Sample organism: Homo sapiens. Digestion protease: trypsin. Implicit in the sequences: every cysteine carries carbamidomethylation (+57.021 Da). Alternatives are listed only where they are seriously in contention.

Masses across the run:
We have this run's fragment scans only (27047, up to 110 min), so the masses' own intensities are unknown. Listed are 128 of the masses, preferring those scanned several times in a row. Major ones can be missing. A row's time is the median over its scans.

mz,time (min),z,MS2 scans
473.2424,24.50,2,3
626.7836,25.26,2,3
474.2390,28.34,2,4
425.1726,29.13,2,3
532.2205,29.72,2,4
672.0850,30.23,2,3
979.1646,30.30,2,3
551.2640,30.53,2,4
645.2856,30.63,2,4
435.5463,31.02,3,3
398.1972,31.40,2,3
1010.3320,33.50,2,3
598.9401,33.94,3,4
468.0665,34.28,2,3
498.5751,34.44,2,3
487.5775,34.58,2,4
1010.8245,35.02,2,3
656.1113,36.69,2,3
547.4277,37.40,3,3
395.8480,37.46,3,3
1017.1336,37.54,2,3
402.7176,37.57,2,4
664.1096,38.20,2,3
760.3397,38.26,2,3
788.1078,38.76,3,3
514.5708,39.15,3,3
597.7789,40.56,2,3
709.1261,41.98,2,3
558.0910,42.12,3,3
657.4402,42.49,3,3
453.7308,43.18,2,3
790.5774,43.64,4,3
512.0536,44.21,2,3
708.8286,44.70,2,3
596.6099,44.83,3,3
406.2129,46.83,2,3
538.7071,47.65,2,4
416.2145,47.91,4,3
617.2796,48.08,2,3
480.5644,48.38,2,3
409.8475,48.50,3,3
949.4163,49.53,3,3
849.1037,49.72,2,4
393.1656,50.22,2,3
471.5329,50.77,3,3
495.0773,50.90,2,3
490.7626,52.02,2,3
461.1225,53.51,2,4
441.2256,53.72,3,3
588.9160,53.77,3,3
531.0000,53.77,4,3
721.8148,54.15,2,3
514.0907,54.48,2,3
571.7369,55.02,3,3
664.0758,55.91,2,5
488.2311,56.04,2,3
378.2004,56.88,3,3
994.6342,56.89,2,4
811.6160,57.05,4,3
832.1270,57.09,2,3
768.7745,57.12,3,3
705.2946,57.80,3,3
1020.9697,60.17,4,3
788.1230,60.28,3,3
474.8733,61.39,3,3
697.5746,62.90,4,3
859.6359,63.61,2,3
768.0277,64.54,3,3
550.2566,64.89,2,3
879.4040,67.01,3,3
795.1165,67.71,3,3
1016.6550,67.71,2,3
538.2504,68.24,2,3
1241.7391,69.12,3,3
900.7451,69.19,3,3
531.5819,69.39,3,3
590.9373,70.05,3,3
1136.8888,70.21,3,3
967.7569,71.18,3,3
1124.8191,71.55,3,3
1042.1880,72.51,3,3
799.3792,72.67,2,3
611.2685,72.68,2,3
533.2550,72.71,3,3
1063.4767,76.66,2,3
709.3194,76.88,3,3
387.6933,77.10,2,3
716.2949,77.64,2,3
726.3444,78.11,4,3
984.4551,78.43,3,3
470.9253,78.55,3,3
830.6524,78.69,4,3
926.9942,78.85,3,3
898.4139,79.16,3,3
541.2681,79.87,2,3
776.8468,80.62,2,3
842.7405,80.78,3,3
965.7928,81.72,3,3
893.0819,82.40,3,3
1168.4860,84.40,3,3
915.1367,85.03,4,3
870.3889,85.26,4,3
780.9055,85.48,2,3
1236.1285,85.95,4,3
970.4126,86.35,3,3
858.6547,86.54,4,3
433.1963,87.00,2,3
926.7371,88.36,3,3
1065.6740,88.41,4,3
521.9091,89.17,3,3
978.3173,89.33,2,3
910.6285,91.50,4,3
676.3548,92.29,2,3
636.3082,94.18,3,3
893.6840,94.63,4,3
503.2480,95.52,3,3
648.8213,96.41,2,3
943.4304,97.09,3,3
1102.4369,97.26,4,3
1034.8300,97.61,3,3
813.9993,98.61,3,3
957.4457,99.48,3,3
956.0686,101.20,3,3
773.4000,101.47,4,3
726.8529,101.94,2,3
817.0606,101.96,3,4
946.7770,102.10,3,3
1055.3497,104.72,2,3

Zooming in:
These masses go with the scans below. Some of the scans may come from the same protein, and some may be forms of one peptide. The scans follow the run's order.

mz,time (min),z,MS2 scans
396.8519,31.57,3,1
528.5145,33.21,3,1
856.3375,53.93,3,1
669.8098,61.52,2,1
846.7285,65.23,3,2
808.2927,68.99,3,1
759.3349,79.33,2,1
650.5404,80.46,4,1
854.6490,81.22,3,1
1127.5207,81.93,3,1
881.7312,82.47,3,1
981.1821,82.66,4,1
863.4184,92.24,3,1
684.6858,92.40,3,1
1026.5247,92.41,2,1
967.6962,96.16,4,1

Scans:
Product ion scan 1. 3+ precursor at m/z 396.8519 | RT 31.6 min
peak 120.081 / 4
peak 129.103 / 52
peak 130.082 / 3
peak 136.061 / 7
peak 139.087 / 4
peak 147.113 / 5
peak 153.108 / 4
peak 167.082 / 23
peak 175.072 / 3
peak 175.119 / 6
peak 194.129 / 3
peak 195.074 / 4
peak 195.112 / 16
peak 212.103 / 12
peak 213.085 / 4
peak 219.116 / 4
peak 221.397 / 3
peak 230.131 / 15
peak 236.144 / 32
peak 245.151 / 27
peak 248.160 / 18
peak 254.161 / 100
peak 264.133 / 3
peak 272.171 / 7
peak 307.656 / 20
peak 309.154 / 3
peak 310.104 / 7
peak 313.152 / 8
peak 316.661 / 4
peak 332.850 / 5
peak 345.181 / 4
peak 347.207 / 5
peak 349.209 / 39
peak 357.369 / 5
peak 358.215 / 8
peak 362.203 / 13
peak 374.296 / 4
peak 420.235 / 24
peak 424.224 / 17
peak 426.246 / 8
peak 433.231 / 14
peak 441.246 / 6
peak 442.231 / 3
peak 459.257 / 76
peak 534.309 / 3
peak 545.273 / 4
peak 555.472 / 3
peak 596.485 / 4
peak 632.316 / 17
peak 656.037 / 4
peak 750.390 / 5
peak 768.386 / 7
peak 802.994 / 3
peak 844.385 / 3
Peak assignments:
  147.113 y1
  545.273 b5
  632.316 b6
  316.661 b6^2
  129.103 y1-H2O
  750.390 y7-H3PO4
  264.133 b5-H2O^2
  307.656 b6-H2O^2
  120.081 immonium F
Proposed peptide: KPDGFSSRS[Phospho]K
Match confidence: 10%
Alternative assignments: KPDGFSS[Phospho]RSK (10%); KPDGFS[Phospho]SRSK (10%); another sequence or form (70%)

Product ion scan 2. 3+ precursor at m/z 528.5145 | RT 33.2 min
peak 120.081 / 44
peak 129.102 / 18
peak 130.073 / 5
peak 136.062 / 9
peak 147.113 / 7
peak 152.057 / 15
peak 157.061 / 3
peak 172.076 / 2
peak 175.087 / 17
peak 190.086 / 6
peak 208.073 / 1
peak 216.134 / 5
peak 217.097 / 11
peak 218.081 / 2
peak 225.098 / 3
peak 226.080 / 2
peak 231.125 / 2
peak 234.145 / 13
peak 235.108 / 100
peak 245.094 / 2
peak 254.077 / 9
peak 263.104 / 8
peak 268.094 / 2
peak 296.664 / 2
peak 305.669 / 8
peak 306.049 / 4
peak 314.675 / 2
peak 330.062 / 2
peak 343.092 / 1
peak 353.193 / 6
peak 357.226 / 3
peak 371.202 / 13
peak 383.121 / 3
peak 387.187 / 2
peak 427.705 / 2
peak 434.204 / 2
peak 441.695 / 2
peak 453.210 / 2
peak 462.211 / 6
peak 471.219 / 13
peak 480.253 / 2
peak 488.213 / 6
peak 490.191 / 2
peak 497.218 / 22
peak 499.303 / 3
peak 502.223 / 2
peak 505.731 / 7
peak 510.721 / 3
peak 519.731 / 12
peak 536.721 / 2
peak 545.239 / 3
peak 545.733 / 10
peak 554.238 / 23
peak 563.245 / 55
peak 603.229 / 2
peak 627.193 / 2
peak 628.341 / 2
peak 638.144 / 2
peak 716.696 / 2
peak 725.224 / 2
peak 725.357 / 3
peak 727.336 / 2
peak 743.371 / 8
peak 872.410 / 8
Peak assignments:
  147.113 y1
  234.145 y2
  371.202 y3
  499.303 y4
  628.341 y5
  314.675 y5^2
  743.371 y6
  872.410 y7
  263.104 b2
  129.102 y1-H2O
  216.134 y2-H2O
  353.193 y3-H2O
  305.669 y5-H2O^2
  725.357 y6-H2O
  427.705 y7-H2O^2
  471.219 y8-H3PO4^2
  245.094 b2-H2O
  235.108 a2
  225.098 int(HS)
  120.081 immonium F
Proposed peptide: DFDS[Phospho]S[Phospho]EDEKHSK
Match confidence: 99%
Alternative assignments: none

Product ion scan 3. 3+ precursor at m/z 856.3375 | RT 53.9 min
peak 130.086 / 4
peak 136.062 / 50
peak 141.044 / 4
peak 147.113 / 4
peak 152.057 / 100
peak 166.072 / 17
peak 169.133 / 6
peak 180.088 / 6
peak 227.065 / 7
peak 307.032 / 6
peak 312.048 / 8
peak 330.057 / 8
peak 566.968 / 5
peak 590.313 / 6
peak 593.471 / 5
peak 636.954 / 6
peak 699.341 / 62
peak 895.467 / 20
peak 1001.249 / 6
Peak assignments:
  147.113 y1
  590.313 y5
  699.341 b6
  895.467 b8
  130.086 y1-NH3
Proposed peptide: RPTETNPVTS[Phospho]NS[Phospho]DEECNETVK
Match confidence: 25%
Alternative assignments: RPTETNPVT[Phospho]SNS[Phospho]DEECNETVK (15%); RPTETNPVT[Phospho]S[Phospho]NSDEECNETVK (10%); another sequence or form (50%)

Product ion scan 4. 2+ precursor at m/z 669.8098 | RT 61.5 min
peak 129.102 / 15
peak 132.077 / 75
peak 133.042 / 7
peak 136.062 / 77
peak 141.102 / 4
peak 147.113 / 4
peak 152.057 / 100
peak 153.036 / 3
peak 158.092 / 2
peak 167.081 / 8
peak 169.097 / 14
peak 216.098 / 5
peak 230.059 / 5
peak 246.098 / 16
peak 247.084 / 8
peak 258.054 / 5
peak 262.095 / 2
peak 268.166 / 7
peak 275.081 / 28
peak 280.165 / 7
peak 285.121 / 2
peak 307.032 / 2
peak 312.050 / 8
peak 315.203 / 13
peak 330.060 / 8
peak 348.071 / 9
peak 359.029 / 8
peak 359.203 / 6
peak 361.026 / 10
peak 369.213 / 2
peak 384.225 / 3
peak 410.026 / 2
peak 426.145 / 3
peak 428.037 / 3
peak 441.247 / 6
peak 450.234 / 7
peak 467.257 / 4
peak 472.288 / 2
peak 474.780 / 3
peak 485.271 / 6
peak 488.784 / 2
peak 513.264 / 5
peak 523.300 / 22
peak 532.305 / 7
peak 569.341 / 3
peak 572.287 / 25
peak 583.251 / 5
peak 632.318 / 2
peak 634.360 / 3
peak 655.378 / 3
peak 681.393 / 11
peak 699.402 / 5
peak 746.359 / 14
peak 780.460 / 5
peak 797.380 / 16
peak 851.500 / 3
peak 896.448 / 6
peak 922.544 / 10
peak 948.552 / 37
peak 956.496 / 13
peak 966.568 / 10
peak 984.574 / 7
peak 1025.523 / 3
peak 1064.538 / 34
Peak assignments:
  147.113 y1
  315.203 y3
  583.251 y5
  797.380 y7
  896.448 y8
  1064.538 y10
  275.081 b2
  129.102 y1-H2O
  384.225 y4-H3PO4
  485.271 y5-H3PO4
  699.402 y7-H3PO4
  966.568 y10-H3PO4
  258.054 b2-NH3
  426.145 b4-NH3
  247.084 a2
  133.042 immonium C(cam)
Proposed peptide: NCPAVTLTS[Phospho]PAK
Match confidence: 90%
Alternative assignments: NCPAVTLT[Phospho]SPAK (10%)

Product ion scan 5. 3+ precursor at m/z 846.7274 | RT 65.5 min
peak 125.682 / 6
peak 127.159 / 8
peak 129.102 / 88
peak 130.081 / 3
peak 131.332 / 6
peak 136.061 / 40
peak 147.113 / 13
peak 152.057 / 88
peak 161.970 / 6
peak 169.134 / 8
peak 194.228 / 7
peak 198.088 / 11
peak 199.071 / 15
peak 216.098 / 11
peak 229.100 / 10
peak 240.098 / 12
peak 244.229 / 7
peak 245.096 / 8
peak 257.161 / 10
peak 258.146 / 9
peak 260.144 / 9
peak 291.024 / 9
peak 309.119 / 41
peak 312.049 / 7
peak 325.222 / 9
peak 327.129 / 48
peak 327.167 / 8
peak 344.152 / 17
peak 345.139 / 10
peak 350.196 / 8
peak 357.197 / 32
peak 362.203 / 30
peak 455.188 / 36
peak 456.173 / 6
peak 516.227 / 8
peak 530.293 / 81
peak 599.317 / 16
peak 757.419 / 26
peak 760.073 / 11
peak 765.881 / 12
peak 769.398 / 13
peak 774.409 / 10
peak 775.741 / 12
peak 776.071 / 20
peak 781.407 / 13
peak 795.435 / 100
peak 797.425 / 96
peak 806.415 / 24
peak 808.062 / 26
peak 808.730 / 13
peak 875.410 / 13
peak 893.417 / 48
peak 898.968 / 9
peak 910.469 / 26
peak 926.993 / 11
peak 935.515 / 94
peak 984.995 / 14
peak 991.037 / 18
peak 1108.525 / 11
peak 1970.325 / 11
Peak assignments: -
Proposed peptide: not identified

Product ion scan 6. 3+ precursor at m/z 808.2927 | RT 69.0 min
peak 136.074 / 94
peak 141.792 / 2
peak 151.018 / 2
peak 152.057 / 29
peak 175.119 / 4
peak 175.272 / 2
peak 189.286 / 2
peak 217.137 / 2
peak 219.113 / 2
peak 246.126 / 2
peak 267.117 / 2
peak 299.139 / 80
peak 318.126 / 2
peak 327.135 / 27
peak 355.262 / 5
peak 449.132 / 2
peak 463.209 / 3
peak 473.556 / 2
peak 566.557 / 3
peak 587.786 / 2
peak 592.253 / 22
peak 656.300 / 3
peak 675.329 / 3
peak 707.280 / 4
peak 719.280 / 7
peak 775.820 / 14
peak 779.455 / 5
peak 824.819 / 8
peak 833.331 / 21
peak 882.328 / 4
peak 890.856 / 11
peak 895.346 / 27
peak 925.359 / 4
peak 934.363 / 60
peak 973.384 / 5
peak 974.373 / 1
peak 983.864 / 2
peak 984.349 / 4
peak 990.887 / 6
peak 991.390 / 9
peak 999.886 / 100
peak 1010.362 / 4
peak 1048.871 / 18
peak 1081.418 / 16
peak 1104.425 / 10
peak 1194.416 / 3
Peak assignments:
  175.119 y1
  463.209 y3
  592.253 y4
  707.280 y5
  895.346 y7
  1010.362 y8
  824.819 y13^2
  882.328 y14^2
  1048.871 y17^2
  327.135 b2
  318.126 y2-NH3
  1194.416 y10-H3PO4
  719.280 y12-H3PO4^2
  775.820 y13-H3PO4^2
  833.331 y14-H3PO4^2
  890.856 y15-H3PO4^2
  934.363 y16-H3PO4^2
  999.886 y17-H3PO4^2
  1081.418 y18-H3PO4^2
  299.139 a2
  449.132 int(MSDD)
  136.074 immonium Y
Proposed peptide: YYMSDDISRDS[Phospho]DGMDEQCR
Match confidence: 65%
Alternative assignments: YYMSDDIS[Phospho]RDSDGMDEQCR (35%)

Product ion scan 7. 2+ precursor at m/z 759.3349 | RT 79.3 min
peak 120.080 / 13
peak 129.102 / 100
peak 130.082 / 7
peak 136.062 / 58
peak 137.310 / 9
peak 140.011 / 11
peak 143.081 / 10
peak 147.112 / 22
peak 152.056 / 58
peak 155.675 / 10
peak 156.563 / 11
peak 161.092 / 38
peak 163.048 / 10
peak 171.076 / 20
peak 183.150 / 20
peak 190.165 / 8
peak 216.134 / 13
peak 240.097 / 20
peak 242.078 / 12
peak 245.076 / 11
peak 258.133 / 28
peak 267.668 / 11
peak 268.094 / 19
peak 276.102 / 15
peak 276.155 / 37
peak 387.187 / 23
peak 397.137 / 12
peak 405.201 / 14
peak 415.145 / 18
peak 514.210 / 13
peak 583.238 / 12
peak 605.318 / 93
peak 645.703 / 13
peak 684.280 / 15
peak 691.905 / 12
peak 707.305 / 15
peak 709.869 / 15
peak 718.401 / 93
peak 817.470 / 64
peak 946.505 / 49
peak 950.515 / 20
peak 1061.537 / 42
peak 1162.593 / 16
Peak assignments:
  147.112 y1
  276.155 y2
  405.201 y3
  605.318 y5
  718.401 y6
  817.470 y7
  946.505 y8
  1061.537 y9
  1162.593 y10
  129.102 y1-H2O
  387.187 y3-H2O
  171.076 b2-H3PO4
  245.076 int(DE)
Proposed peptide: TS[Phospho]STDEVLSLEEK
Match confidence: 70%
Alternative assignments: T[Phospho]SSTDEVLSLEEK (25%)

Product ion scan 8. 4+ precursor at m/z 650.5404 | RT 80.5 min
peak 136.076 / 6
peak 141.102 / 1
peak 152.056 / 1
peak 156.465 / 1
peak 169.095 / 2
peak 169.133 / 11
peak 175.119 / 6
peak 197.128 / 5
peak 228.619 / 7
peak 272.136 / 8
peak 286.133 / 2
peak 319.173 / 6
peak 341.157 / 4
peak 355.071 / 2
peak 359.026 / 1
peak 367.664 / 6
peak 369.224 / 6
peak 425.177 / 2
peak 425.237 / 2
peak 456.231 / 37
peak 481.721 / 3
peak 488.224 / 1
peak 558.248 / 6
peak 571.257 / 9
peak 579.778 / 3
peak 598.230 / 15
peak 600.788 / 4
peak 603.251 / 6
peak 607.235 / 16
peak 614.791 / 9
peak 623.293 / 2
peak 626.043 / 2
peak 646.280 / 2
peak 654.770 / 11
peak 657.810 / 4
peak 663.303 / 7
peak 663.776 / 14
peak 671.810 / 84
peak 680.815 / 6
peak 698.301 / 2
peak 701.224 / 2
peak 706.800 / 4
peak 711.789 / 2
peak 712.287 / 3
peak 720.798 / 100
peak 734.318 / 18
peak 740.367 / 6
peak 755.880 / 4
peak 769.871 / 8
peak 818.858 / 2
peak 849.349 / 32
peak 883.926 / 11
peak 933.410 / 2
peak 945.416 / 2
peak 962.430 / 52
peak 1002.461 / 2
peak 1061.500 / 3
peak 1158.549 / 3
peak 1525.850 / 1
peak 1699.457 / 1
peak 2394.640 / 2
Peak assignments:
  175.119 y1
  319.173 y3
  456.231 y4
  228.619 y4^2
  571.257 y5
  286.133 y5^2
  734.318 y6
  367.664 y6^2
  849.349 y7
  425.177 y7^2
  962.430 y8
  481.721 y8^2
  1061.500 y9
  1158.549 y10
  579.778 y10^2
  272.136 b2
  701.224 b5
  607.235 b10^2
  663.776 b11^2
  720.798 b12^2
  818.858 b14^2
  341.157 b3-H3PO4
  488.224 b4-H3PO4
  603.251 b5-H3PO4
  558.248 b10-H3PO4^2
  598.230 b10-H2O^2
  614.791 b11-H3PO4^2
  654.770 b11-H2O^2
  671.810 b12-H3PO4^2
  711.789 b12-H2O^2
  712.287 b12-NH3^2
  769.871 b14-H3PO4^2
  883.926 b16-H3PO4^2
  169.133 int(PV-CO)
  197.128 int(PV)
  425.237 int(PVLD)
  136.076 immonium Y
Proposed peptide: RDS[Phospho]FDDRGPSLNPVLDYDHGSR picked at isotope +1
Match confidence: 90%
Alternative assignments: none

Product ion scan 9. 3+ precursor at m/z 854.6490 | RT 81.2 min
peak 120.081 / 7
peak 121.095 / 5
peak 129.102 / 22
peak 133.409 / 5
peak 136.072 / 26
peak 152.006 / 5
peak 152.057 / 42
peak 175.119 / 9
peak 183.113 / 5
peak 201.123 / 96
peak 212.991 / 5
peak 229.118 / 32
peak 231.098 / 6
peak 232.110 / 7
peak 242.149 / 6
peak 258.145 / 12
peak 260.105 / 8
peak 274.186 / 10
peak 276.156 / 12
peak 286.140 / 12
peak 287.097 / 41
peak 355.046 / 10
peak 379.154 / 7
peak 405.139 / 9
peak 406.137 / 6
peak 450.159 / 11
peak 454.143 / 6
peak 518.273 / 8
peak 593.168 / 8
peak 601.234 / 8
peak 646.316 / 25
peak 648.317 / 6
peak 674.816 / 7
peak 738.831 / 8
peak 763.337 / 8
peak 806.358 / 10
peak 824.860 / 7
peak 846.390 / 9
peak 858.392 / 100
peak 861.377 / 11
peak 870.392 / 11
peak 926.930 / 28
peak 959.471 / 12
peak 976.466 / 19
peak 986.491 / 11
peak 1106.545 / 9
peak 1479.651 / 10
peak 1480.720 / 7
Peak assignments:
  276.156 y2
  648.317 y5
  229.118 b2
  286.140 b3
  129.102 y1-H2O
  846.390 y7-H3PO4
  959.471 y8-H3PO4
  1106.545 y9-H3PO4
  201.123 a2
  258.145 a3
  120.081 immonium F
Proposed peptide: DLGS[Phospho]TEDGDGTDDFLT[Phospho]DKEDEK
Match confidence: 35%
Alternative assignments: DLGSTEDGDGT[Phospho]DDFLT[Phospho]DKEDEK (30%); DLGST[Phospho]EDGDGTDDFLT[Phospho]DKEDEK (25%)

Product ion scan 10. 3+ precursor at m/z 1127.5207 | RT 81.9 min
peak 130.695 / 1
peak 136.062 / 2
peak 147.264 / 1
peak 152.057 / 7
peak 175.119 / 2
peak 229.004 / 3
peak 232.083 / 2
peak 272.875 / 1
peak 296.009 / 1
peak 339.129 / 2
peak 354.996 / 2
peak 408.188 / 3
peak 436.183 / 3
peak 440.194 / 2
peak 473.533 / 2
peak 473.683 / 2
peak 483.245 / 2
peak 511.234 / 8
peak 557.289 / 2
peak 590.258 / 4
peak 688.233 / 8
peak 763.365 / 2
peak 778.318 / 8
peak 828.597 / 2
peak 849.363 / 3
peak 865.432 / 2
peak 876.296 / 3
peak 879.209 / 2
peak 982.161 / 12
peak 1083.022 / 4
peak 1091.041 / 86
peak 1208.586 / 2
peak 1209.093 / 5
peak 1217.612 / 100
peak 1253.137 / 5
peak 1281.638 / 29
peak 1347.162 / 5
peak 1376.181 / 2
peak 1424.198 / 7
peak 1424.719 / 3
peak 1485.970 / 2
Peak assignments:
  175.119 y1
  1091.041 y25^2
  1217.612 y28^2
  1253.137 y29^2
  1281.638 y30^2
  1347.162 y31^2
  1424.198 y33^2
  688.233 b7
  876.296 b9
  1209.093 y28-NH3^2
  339.129 b4-H3PO4
  436.183 b5-H3PO4
  590.258 b7-H3PO4
  778.318 b9-H3PO4
  849.363 b10-H3PO4
  440.194 int(PPGMG)
  511.234 int(PPGMGA)
Proposed peptide: [Gln->pyro-Glu]-QSGT[Phospho]PPGMGAPGVPGAAGVGGAGGREPSTASGGGQLNR
Match confidence: 50%
Alternative assignments: [Gln->pyro-Glu]-QS[Phospho]GTPPGMGAPGVPGAAGVGGAGGREPSTASGGGQLNR (10%); another sequence or form (40%)

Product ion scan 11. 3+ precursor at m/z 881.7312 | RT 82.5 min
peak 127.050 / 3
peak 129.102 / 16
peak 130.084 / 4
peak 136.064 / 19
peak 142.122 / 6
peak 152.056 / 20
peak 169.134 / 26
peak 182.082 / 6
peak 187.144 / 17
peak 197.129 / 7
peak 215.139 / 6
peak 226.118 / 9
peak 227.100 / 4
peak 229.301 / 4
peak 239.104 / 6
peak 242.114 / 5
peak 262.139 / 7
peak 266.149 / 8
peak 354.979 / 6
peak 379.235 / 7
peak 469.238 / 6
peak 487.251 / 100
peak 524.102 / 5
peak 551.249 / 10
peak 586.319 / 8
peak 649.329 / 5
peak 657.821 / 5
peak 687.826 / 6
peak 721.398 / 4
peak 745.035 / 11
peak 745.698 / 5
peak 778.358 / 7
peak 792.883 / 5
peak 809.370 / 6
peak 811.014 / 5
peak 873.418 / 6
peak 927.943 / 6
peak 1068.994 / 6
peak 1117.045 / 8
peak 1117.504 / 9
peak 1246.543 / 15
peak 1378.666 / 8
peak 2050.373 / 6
Peak assignments:
  262.139 y2
  487.251 y4
  586.319 y5
  1246.543 y11
  687.826 y12^2
  792.883 y14^2
  215.139 b2
  129.102 y1-H2O
  130.084 y1-NH3
  469.238 y4-H2O
  927.943 y17-H3PO4^2
  1117.504 y20-H3PO4^2
  197.129 b2-H2O
  187.144 a2
  226.118 int(PQ)
Proposed peptide: LTPVS[Phospho]LSNS[Phospho]PIKGADCQEVPQDK
Match confidence: 60%
Alternative assignments: LTPVS[Phospho]LS[Phospho]NSPIKGADCQEVPQDK (15%); LTPVSLS[Phospho]NS[Phospho]PIKGADCQEVPQDK (10%); LT[Phospho]PVSLSNS[Phospho]PIKGADCQEVPQDK (5%)

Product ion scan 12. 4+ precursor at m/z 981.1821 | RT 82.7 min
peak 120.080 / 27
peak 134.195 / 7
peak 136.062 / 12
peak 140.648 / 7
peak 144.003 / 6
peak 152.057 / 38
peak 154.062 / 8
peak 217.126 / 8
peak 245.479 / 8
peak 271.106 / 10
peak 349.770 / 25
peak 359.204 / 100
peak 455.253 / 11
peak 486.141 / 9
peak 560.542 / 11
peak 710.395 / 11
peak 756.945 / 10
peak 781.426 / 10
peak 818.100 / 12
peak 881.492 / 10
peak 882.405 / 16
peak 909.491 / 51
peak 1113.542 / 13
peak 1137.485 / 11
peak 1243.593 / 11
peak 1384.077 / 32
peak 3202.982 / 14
Peak assignments:
  359.204 y3
  882.405 y8
  710.395 b8
  781.426 b9
  909.491 b10
  455.253 b10^2
  1243.593 b26^2
  1113.542 b24-NH3^2
  881.492 a10
  120.080 immonium F
Proposed peptide: GRPASLAGAQFGGSGLEDRPSSGSWGSGDQS[Phospho]SSSFDPSR
Match confidence: 20%
Alternative assignments: GRPASLAGAQFGGSGLEDRPSSGSWGS[Phospho]GDQSSSSFDPSR (15%); another sequence or form (65%)

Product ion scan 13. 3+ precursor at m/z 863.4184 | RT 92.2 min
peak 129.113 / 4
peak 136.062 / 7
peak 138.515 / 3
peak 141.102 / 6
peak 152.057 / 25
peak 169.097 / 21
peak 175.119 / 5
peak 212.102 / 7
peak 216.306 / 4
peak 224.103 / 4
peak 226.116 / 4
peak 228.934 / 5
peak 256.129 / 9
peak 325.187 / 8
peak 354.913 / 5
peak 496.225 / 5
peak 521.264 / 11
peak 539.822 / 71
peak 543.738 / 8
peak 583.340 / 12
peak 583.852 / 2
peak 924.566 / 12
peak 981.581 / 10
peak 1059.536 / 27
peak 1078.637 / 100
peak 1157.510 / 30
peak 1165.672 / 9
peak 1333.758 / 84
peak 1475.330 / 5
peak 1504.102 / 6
Peak assignments:
  175.119 y1
  924.566 y8
  981.581 y9
  1078.637 y10
  539.822 y10^2
  1165.672 y11
  583.340 y11^2
  1333.758 y13
  543.738 b11-H3PO4^2
  1157.510 b12-H3PO4
  141.102 int(PA-CO)
  169.097 int(PA)
  212.102 int(PN)
  256.129 int(PAS)
  325.187 int(PNL)
  129.113 immonium R
Proposed peptide: GSGRS[Phospho]S[Phospho]PAPNLAPASPGPAQLQLVR
Match confidence: 40%
Alternative assignments: GS[Phospho]GRSS[Phospho]PAPNLAPASPGPAQLQLVR (40%); GS[Phospho]GRS[Phospho]SPAPNLAPASPGPAQLQLVR (10%)

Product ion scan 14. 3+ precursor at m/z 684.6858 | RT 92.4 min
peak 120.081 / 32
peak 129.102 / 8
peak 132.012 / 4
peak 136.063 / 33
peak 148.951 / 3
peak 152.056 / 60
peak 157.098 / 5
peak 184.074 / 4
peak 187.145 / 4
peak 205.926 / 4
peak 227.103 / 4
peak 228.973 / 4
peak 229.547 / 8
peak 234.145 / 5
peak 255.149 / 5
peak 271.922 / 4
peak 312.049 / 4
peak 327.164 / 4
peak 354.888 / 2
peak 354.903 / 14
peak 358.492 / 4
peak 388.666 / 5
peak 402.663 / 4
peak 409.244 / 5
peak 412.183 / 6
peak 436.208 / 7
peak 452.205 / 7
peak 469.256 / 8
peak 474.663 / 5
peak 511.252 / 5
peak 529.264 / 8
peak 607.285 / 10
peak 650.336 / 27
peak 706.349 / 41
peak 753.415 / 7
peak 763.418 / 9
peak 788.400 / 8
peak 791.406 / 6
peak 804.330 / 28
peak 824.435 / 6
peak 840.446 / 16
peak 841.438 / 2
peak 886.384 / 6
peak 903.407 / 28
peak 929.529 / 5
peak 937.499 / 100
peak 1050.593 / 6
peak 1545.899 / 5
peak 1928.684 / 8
Peak assignments:
  903.407 y8
  452.205 y8^2
  937.499 b8
  469.256 b8^2
  1050.593 b9
  840.446 b15^2
  129.102 y1-H2O
  886.384 y8-NH3
Proposed peptide: LHKEMGQLIVQSAEDPEK
Match confidence: 60%
Alternative assignments: another sequence or form (40%)

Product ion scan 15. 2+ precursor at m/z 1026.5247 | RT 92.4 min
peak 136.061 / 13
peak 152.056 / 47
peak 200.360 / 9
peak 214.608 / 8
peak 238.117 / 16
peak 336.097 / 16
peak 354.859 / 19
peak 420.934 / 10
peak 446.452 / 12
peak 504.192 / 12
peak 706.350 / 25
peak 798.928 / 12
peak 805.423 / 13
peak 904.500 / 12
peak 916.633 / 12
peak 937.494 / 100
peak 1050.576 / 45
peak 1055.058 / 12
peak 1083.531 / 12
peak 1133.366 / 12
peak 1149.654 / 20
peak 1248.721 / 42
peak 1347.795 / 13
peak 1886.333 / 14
Peak assignments:
  937.494 b8
  1050.576 b9
  1149.654 b10
Proposed peptide: LHKEMGQLIVQSAEDPEK
Match confidence: 60%
Alternative assignments: another sequence or form (40%)

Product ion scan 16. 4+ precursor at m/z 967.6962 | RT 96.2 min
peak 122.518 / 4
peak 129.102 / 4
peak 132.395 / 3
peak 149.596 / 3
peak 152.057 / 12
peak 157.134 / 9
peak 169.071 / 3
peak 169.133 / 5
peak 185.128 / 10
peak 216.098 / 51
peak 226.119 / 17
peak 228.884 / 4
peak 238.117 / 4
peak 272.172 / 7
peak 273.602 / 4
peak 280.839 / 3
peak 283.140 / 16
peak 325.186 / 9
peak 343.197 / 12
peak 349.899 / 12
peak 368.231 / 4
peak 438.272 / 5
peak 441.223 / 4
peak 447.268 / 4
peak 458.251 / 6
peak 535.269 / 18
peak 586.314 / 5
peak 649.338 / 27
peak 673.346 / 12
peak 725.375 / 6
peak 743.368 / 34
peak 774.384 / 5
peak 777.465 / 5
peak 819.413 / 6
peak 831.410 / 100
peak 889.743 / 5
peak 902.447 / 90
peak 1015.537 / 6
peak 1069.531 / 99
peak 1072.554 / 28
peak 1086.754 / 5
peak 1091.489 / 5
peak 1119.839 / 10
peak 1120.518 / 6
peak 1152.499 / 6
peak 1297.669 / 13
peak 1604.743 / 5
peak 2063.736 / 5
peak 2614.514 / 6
Peak assignments:
  272.172 y2
  458.251 y3
  586.314 y4
  673.346 y5
  774.384 y6
  831.410 y7
  902.447 y8
  1015.537 y9
  1072.554 y10
  1297.669 y12
  649.338 y12^2
  819.413 y16^2
  185.128 b2
  343.197 b4
  1604.743 b15
  441.223 y3-NH3
  325.186 b4-H2O
  438.272 b5-H2O
  157.134 a2
  216.098 int(SQ)
  226.119 int(PQ)
  283.140 int(PQG)
Proposed peptide: ALASIYSPDHSSNNFSSS[Phospho]PSTPVGSPQGLAGTSQWPR
Match confidence: 35%
Alternative assignments: ALASIYSPDHSSNNFSSSPST[Phospho]PVGSPQGLAGTSQWPR (15%); ALASIYSPDHSSNNFSS[Phospho]SPSTPVGSPQGLAGTSQWPR (10%); ALASIYS[Phospho]PDHSSNNFSSSPSTPVGSPQGLAGTSQWPR (10%); another sequence or form (30%)

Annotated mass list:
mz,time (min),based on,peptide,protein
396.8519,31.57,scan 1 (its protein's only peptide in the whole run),KPDGFSSRS[Phospho]K (only a guess),"GOLGA8A (or a close relative), if the peptide is right (rests on one peptide)"
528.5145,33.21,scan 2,DFDS[Phospho]S[Phospho]EDEKHSK,ATRX
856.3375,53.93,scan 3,RPTETNPVTS[Phospho]NS[Phospho]DEECNETVK (only a guess),"ATRX, if the peptide is right"
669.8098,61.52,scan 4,NCPAVTLTS[Phospho]PAK (site uncertain),TCF20
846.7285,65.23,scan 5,unknown,-
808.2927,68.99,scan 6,YYMSDDISRDS[Phospho]DGMDEQCR (site uncertain),ATRX
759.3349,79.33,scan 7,TS[Phospho]STDEVLSLEEK (site uncertain),TCF3
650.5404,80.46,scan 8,RDS[Phospho]FDDRGPSLNPVLDYDHGSR picked at isotope +1,MATR3
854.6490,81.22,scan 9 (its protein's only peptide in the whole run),DLGS[Phospho]TEDGDGTDDFLT[Phospho]DKEDEK (site uncertain),SURF2 (rests on one peptide)
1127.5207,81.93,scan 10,[Gln->pyro-Glu]-QSGT[Phospho]PPGMGAPGVPGAAGVGGAGGREPSTASGGGQLNR (uncertain),"RELCH, if the peptide is right"
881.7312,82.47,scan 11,LTPVS[Phospho]LSNS[Phospho]PIKGADCQEVPQDK (site uncertain),ATRX
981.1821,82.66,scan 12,GRPASLAGAQFGGSGLEDRPSSGSWGSGDQS[Phospho]SSSFDPSR (only a guess),"TCF3 (or a close relative), if the peptide is right"
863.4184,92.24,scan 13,GSGRS[Phospho]S[Phospho]PAPNLAPASPGPAQLQLVR (site uncertain),KANK3
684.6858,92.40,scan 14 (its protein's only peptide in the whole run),LHKEMGQLIVQSAEDPEK (uncertain),"DENND10 (or a close relative), if the peptide is right (rests on one peptide)"
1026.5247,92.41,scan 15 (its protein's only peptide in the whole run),LHKEMGQLIVQSAEDPEK (uncertain),"DENND10 (or a close relative), if the peptide is right (rests on one peptide)"
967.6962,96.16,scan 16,ALASIYSPDHSSNNFSSS[Phospho]PSTPVGSPQGLAGTSQWPR (only a guess),"TCF3 (or a close relative), if the peptide is right"

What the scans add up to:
- Scans 2, 6 and 11: 3 peptides of Transcriptional regulator ATRX (ATRX, P46100). These scans cover residues 203-221, 590-612 and 846-857 of its 2492 residues. Scan 3 may belong here too.